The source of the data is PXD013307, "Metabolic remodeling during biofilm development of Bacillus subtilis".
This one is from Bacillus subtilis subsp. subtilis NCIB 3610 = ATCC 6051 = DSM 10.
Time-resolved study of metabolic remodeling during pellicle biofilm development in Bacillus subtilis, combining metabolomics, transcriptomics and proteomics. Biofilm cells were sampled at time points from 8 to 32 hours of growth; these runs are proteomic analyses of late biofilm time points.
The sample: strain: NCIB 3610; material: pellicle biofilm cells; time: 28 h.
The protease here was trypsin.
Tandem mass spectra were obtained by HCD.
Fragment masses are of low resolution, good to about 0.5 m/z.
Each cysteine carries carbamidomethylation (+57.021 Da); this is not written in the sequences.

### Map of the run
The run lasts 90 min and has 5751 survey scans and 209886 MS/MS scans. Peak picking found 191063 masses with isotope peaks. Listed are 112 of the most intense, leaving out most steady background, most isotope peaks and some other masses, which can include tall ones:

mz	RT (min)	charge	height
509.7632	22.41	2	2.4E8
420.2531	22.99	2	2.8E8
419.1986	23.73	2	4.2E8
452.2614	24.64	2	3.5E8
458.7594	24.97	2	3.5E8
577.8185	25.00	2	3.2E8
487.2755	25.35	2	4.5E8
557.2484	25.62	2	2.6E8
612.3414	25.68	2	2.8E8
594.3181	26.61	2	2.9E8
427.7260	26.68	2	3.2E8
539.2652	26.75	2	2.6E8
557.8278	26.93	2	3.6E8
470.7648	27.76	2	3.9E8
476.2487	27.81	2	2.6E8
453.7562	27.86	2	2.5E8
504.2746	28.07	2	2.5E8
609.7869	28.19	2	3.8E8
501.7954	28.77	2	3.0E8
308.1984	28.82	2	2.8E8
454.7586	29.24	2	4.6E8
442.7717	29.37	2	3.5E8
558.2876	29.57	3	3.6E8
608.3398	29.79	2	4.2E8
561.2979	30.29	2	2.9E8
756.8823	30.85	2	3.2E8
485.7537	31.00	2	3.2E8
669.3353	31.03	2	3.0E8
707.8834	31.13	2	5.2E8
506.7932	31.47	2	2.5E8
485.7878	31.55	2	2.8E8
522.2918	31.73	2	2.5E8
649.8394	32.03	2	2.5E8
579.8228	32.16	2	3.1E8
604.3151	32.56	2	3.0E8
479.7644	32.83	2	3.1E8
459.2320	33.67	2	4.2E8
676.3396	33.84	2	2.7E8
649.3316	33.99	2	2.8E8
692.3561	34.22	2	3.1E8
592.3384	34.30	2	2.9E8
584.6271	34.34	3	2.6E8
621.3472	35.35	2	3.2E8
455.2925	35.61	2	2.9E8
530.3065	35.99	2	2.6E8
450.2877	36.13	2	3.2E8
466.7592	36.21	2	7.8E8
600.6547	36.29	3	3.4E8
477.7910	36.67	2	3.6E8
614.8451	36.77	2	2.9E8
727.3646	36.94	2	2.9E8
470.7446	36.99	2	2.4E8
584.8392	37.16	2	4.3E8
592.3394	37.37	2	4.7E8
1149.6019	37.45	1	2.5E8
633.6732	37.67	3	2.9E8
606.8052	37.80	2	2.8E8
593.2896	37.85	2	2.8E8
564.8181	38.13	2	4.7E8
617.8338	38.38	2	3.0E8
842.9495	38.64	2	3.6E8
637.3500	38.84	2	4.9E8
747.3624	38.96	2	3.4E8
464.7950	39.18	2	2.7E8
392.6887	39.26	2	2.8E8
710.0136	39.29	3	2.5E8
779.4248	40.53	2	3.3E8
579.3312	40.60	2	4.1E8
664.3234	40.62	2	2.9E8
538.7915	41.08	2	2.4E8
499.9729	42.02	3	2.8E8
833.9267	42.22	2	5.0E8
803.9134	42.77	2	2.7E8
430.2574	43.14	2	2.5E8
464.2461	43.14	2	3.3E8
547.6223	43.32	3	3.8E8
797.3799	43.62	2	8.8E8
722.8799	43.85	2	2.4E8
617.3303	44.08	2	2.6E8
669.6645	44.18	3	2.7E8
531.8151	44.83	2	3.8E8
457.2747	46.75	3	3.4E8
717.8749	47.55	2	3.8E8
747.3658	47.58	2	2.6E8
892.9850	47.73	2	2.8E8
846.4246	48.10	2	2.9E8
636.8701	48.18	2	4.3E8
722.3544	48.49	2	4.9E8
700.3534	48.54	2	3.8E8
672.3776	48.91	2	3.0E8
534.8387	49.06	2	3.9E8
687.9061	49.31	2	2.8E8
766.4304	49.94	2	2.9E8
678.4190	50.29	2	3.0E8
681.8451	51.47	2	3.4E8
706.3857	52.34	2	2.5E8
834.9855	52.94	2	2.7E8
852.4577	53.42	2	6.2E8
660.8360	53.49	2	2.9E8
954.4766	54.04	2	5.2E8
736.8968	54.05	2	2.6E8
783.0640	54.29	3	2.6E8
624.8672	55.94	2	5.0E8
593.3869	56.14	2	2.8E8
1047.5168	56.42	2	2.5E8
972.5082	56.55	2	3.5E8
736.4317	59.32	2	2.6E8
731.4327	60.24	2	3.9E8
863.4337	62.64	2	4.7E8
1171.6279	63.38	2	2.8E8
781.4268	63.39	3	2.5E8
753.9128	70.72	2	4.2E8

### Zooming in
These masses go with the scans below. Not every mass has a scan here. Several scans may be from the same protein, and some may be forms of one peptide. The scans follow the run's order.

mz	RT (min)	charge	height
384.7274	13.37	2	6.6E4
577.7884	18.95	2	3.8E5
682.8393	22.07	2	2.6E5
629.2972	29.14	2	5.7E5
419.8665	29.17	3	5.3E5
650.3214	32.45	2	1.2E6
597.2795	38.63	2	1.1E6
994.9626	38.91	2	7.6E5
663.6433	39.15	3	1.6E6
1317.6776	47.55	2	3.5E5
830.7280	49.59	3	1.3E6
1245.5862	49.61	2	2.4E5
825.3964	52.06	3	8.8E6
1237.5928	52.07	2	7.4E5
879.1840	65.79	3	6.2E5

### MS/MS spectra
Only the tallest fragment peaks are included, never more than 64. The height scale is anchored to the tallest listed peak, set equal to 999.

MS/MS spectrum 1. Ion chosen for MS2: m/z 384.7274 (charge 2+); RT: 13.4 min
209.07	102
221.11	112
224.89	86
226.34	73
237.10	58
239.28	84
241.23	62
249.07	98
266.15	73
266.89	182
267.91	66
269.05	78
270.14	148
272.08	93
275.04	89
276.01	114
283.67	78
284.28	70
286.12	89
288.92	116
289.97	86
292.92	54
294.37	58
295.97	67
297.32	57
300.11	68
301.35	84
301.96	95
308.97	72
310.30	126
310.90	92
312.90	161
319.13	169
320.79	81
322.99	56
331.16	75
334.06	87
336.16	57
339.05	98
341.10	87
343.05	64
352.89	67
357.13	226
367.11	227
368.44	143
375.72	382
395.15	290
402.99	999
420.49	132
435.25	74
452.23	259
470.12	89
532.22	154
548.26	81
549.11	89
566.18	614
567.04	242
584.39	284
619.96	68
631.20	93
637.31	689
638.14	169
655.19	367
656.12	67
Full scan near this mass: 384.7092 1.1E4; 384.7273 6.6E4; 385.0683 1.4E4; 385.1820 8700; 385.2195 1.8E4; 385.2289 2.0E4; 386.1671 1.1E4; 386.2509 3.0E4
What each peak is: no ion series assigned
Peptide candidates: no peptide assigned

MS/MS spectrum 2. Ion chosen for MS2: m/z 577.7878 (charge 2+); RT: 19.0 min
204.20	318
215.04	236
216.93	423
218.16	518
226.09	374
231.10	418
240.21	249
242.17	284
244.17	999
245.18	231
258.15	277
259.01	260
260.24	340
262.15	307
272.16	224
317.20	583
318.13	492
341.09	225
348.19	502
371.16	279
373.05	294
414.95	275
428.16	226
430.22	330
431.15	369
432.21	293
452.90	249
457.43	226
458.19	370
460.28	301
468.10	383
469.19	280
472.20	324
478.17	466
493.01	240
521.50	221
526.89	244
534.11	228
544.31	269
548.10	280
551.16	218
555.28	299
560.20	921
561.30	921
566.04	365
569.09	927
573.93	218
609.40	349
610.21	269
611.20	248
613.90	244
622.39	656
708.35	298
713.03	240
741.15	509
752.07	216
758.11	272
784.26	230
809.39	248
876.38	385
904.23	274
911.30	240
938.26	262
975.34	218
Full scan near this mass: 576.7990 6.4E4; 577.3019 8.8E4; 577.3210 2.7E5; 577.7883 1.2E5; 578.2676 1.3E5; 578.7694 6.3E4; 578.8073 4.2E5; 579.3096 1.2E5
What each peak is: {"244.17": "y2", "569.09": "precursor-18^2+", "216.93": "b2", "226.09": "y2-18", "609.40": "y5", "472.20": "y4", "708.35": "y6", "373.05": "y3", "809.39": "y7", "911.30": "b8"}
Peptide candidates: {"SEETVHVEPK": 0.99}

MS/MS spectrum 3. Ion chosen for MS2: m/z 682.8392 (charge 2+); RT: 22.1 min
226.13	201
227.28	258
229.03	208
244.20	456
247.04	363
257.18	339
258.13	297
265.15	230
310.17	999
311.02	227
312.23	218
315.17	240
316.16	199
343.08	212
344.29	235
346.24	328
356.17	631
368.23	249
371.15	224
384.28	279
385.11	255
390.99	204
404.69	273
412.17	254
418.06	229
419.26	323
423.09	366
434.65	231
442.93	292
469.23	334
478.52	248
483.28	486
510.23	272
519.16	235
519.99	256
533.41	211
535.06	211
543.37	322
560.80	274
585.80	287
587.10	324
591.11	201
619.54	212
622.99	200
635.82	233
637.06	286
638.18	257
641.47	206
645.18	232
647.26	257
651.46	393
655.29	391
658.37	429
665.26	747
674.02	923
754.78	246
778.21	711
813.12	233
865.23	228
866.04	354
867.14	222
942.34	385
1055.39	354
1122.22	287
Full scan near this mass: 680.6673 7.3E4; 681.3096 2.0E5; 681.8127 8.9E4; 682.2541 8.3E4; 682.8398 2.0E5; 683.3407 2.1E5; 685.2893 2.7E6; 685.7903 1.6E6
What each peak is: {"310.17": "y2", "674.02": "precursor-18^2+", "778.21": "y6", "244.20": "b2", "942.34": "b9", "423.09": "y3", "1055.39": "b10", "587.10": "b6", "412.17": "b4-17", "315.17": "b3", "813.12": "b8", "865.23": "y7", "226.13": "b2-18"}
Peptide candidates: {"KDANASPEEIYK": 0.99}

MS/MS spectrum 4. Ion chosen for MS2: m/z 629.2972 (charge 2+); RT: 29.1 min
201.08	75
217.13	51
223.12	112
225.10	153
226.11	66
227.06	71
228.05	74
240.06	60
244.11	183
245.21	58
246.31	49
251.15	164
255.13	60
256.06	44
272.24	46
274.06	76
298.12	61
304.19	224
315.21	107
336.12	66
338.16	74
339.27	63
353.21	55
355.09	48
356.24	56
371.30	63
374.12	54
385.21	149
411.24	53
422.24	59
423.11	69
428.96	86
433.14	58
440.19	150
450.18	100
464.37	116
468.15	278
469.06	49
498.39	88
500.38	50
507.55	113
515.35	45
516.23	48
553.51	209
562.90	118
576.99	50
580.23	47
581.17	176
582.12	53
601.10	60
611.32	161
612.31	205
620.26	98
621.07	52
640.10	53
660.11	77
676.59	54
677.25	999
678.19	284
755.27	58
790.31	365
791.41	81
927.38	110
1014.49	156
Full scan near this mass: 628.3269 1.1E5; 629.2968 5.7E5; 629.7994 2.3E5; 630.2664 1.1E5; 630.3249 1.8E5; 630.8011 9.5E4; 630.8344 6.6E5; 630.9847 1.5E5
What each peak is: {"677.25": "y5", "790.31": "y6", "468.15": "b4", "304.19": "y2", "244.11": "b2", "581.17": "b5", "1014.49": "y8", "440.19": "a4", "562.90": "y9-18^2+", "464.37": "y7^2+", "927.38": "y7", "450.18": "b4-18", "620.26": "precursor-18^2+", "791.41": "y6 13C", "227.06": "b2-17", "433.14": "y3", "582.12": "b5 13C", "469.06": "b4 13C", "580.23": "y4"}
Peptide candidates: {"DQSHLPFEER": 0.99}

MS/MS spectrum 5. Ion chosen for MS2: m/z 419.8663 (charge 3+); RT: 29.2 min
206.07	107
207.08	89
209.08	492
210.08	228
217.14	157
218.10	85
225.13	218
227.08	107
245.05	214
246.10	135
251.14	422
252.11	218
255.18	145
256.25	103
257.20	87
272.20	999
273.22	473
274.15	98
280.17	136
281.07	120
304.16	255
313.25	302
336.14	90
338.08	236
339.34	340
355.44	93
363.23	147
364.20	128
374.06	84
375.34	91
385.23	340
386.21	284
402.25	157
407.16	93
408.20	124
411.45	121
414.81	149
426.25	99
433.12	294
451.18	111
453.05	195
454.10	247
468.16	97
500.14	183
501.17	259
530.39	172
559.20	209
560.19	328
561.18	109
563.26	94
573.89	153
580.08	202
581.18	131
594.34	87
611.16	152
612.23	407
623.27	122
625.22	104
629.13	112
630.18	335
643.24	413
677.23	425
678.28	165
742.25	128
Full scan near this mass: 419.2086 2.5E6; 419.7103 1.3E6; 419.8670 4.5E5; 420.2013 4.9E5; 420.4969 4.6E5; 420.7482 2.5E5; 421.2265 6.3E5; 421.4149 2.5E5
The same neutral mass as scan 4, at another charge and at about the same time. The peaks in common include scan 4's b4, y2, y3, y4 and y5.
What each peak is: {"677.23": "y5", "339.34": "y5^2+", "433.12": "y3", "304.16": "y2", "580.08": "y4", "468.16": "b4"}
Peptide candidates: {"DQSHLPFEER": 0.95}

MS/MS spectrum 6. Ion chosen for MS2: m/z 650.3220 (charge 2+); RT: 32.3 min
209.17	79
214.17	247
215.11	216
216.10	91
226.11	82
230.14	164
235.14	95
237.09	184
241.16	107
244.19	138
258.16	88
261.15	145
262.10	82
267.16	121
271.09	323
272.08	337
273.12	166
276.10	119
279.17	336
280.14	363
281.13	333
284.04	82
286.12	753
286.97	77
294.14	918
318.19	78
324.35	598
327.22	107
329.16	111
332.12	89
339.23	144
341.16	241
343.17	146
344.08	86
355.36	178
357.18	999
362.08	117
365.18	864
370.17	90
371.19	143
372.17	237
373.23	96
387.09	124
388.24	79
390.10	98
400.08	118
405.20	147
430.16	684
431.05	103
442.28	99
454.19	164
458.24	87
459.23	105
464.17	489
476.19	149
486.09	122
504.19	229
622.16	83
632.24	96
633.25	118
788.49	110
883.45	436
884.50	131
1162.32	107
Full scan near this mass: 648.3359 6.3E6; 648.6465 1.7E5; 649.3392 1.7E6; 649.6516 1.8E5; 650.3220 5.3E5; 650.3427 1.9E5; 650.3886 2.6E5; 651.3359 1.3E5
What each peak is: {"286.12": "b4", "430.16": "y4", "883.45": "y9", "244.19": "y2-18", "884.50": "y9 13C", "486.09": "a6", "400.08": "b5-17", "431.05": "y4 13C", "442.28": "y9^2+", "258.16": "a4"}
Peptide candidates: {"GGNGMPSGLVPADK": 0.90}

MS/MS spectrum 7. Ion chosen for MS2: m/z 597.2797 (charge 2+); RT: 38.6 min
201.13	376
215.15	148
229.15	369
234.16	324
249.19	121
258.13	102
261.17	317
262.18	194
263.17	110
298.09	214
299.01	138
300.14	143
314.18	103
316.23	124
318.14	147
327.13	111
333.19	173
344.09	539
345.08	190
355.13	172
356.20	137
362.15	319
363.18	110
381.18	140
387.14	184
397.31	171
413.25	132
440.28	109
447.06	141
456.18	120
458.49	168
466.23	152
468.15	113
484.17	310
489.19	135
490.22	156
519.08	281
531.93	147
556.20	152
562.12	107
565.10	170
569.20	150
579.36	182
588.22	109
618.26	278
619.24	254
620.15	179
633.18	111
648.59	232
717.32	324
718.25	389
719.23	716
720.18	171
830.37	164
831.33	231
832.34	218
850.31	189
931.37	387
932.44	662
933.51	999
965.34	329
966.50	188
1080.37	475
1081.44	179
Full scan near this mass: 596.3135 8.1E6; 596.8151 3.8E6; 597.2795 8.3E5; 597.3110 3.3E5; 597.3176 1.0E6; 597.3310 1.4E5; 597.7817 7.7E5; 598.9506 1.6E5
What each peak is: {"719.23": "y6", "344.09": "b3", "1080.37": "y9", "201.13": "a2", "229.15": "b2", "965.34": "y8", "234.16": "y2", "519.08": "y4", "850.31": "y7", "966.50": "y8 13C", "1081.44": "y9 13C", "333.19": "y3", "720.18": "y6 13C", "447.06": "a4", "588.22": "precursor-18^2+"}
Peptide candidates: {"LDDMAEWVSK": 0.99}

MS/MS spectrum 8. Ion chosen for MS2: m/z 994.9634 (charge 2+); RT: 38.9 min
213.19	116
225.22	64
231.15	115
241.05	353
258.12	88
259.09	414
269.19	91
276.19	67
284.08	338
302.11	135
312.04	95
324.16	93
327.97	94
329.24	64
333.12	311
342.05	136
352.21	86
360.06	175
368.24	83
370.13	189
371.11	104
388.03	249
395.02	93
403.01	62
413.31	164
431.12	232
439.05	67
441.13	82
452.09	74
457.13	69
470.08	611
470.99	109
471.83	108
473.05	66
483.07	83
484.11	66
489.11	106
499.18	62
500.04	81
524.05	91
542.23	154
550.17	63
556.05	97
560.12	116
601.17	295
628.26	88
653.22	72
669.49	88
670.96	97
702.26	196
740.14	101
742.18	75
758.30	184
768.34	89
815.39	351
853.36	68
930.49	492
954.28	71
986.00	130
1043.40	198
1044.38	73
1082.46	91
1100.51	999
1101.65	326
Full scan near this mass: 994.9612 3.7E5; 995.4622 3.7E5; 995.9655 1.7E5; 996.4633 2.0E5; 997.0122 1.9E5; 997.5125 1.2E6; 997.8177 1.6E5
What each peak is: {"1100.51": "y10", "470.08": "y4", "930.49": "y8", "259.09": "y2-17", "815.39": "y7", "284.08": "b3-18", "1101.65": "y10 13C", "333.12": "y3", "601.17": "y5", "431.12": "b4", "1043.40": "y9", "702.26": "y6", "758.30": "b7-18", "302.11": "b3", "986.00": "precursor-18^2+", "560.12": "b5", "470.99": "y4 13C", "1082.46": "y10-18", "258.12": "y2-18", "452.09": "y4-18", "1044.38": "y9 13C", "276.19": "y2", "403.01": "a4"}
Peptide candidates: {"ATEEEESLGLDLTMHGEK": 0.99}

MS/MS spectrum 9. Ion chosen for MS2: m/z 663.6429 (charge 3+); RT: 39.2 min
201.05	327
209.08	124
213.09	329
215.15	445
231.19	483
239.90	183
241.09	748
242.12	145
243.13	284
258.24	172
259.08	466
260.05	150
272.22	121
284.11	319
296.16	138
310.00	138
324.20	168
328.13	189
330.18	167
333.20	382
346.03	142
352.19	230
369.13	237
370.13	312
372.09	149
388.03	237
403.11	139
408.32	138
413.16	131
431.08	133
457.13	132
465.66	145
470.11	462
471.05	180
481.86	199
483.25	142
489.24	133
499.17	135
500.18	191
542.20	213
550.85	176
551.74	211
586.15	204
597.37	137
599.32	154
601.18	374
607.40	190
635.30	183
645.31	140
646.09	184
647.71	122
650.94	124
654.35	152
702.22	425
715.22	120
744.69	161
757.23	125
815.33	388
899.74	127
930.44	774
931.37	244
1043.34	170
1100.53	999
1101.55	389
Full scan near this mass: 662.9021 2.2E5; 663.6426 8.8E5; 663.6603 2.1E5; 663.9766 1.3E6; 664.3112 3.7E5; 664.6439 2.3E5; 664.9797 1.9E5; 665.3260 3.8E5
The same neutral mass as scan 8, at another charge and at about the same time. Recurring here: scan 8's y3, y4, y5, y6, y7, y8, y9 and y10.
What each peak is: {"1100.53": "y10", "930.44": "y8", "470.11": "y4", "702.22": "y6", "1101.55": "y10 13C", "815.33": "y7", "333.20": "y3", "601.18": "y5", "284.11": "b3-18", "931.37": "y8 13C", "607.40": "y11^2+", "635.30": "b12-18^2+", "471.05": "y4 13C", "550.85": "y10^2+", "1043.34": "y9", "408.32": "y7^2+", "431.08": "b4", "413.16": "b4-18", "650.94": "y12^2+", "715.22": "y13^2+"}
Peptide candidates: {"ATEEEESLGLDLTMHGEK": 0.99}

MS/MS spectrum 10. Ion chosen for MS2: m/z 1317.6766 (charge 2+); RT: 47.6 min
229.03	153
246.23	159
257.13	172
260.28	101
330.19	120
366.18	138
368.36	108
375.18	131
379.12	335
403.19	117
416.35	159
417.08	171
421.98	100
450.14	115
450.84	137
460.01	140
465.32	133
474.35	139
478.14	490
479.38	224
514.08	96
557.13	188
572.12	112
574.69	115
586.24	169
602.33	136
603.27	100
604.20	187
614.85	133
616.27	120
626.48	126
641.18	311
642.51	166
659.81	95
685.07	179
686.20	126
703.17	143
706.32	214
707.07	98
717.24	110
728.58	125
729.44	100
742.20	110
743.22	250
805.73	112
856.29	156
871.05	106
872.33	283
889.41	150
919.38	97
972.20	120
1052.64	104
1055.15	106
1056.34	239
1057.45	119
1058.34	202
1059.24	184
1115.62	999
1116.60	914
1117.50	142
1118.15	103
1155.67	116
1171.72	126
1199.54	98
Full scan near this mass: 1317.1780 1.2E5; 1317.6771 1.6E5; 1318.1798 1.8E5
What each peak is: no ion series assigned
Peptide candidates: no peptide assigned

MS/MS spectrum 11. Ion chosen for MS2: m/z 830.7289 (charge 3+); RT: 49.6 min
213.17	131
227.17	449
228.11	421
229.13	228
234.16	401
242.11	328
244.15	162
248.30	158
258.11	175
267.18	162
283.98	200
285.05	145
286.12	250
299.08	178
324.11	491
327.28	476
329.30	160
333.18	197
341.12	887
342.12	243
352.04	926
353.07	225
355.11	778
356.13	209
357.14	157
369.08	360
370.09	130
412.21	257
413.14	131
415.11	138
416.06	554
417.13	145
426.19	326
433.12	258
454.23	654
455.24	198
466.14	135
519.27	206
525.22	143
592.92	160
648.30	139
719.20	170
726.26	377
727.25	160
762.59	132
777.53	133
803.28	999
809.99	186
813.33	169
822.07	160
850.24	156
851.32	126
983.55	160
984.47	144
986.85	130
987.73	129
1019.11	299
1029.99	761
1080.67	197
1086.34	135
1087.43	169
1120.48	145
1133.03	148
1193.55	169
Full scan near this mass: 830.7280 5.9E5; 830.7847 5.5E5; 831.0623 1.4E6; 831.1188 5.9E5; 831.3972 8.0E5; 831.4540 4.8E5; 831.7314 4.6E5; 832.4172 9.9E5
Relative to scan 7, the neutral mass is about 1296.62 Da heavier. Recurring here: that scan's y2, y3 and y4.
What each peak is: {"803.28": "y14^2+", "1029.99": "y19^2+", "234.16": "y2", "426.19": "y7^2+", "433.12": "b5", "286.12": "b4", "519.27": "y4", "333.18": "y3", "258.11": "a4", "1193.55": "y10", "983.55": "b11", "648.30": "y5", "415.11": "b5-18"}
Peptide candidates: {"GGNGM[Oxidation]PSGLVPADKLDDMAEWVSK": 0.99}

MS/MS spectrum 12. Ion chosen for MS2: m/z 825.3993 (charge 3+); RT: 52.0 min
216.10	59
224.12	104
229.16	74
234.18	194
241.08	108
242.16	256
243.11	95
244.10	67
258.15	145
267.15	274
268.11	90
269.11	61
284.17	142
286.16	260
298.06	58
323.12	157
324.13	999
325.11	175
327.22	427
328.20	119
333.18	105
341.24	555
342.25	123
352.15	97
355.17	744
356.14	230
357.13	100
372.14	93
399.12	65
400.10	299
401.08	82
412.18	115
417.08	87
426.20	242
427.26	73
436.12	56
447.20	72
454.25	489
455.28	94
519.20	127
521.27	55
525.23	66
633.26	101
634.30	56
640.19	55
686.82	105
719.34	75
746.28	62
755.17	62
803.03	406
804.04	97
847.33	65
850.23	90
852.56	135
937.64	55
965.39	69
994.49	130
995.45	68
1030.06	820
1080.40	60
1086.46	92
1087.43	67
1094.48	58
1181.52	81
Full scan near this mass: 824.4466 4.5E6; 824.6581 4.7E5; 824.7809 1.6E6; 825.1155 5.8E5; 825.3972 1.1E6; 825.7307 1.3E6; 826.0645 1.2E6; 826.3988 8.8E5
Relative to scan 11, this peptide measures about 15.99 Da lighter. Shared peaks include scan 11's b4, y2, y3, y4 and y14^2+. Moved by the same mass: scan 11's b5 to 417.08.
What each peak is: {"803.03": "y14^2+", "400.10": "b5-17", "286.16": "b4", "234.18": "y2", "852.56": "y15^2+ or b10-18", "519.20": "y4", "686.82": "y19^3+", "333.18": "y3", "850.23": "y7", "417.08": "b5", "401.08": "b5-17 13C", "719.34": "y6", "229.16": "b3", "965.39": "y8", "399.12": "b5-18", "1080.40": "y9", "216.10": "y2-18", "937.64": "y17^2+", "640.19": "b8-18"}
Peptide candidates: {"GGNGMPSGLVPADKLDDMAEWVSK": 0.99}

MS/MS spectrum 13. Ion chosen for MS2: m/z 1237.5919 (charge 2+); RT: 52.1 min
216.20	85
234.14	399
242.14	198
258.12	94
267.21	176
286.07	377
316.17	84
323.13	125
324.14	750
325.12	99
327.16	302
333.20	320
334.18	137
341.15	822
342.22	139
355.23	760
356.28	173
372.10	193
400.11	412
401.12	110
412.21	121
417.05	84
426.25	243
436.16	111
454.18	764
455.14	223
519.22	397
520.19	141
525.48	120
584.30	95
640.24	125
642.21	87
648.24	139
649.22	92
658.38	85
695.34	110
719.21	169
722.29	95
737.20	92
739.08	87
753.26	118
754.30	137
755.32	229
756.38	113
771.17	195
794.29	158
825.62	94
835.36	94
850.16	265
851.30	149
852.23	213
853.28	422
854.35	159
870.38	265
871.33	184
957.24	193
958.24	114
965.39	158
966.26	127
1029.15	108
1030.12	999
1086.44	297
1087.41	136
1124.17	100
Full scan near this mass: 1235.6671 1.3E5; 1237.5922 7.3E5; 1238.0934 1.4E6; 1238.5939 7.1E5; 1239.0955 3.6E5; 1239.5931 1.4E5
Same neutral mass as scan 12, in a different charge state and at about the same time. Recurring here: that scan's b4, b5, y2, y3, y4 and y8.
What each peak is: {"853.28": "b10-17", "400.11": "b5-17", "234.14": "y2", "519.22": "y4", "286.07": "b4", "333.20": "y3", "870.38": "b10", "771.17": "b9", "871.33": "b10 13C", "719.21": "y6 or y12^2+", "854.35": "b10-17 13C", "965.39": "y8", "520.19": "y4 13C", "648.24": "y5", "754.30": "b9-17", "640.24": "b8-18", "753.26": "b9-18", "401.12": "b5-17 13C", "258.12": "a4", "316.17": "y3-17", "417.05": "b5"}
Peptide candidates: {"GGNGMPSGLVPADKLDDMAEWVSK": 0.99}

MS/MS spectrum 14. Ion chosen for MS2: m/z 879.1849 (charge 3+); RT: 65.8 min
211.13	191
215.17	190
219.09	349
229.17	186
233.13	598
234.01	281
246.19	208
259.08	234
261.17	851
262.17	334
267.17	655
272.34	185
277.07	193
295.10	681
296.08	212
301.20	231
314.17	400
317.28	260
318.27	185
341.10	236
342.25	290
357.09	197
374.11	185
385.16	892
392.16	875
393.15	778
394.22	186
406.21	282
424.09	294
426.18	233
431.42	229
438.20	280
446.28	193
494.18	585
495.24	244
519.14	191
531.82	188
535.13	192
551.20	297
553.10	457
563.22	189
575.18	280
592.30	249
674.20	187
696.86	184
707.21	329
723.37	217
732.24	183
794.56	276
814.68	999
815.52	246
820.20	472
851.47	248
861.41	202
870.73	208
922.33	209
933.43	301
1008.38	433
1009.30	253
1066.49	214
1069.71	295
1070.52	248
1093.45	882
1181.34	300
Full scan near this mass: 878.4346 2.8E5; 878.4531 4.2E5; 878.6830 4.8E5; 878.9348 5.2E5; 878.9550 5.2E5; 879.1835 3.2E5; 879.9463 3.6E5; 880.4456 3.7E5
What each peak is: no ion series assigned
Peptide candidates: no confident match

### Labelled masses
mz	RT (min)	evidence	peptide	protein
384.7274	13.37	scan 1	unknown	-
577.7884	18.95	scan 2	SEETVHVEPK	udk
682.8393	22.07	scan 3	KDANASPEEIYK	cccA
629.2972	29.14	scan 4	DQSHLPFEER	udk
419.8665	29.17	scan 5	DQSHLPFEER	udk
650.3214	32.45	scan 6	GGNGMPSGLVPADK	cccA
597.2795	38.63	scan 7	LDDMAEWVSK	cccA
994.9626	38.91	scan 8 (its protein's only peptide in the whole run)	ATEEEESLGLDLTMHGEK	nrgA (rests on one peptide)
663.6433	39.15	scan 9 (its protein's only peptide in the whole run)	ATEEEESLGLDLTMHGEK	nrgA (rests on one peptide)
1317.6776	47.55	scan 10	unknown	-
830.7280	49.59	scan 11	GGNGM[Oxidation]PSGLVPADKLDDMAEWVSK	cccA
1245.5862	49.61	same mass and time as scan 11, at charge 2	GGNGM[Oxidation]PSGLVPADKLDDMAEWVSK	cccA
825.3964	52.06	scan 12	GGNGMPSGLVPADKLDDMAEWVSK	cccA
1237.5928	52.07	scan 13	GGNGMPSGLVPADKLDDMAEWVSK	cccA
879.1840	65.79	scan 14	unknown	-

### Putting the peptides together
- Scans 2, 4 and 5: 2 peptides of Uridine kinase (udk, O32033). These scans cover residues 45-54 and 96-105 of its 211 residues.
- Scans 3, 6, 7, 11, 12 and 13: 4 peptides of Cytochrome c-550 (cccA, P24469). These scans cover residues 46-57 and 95-118 of its 120 residues.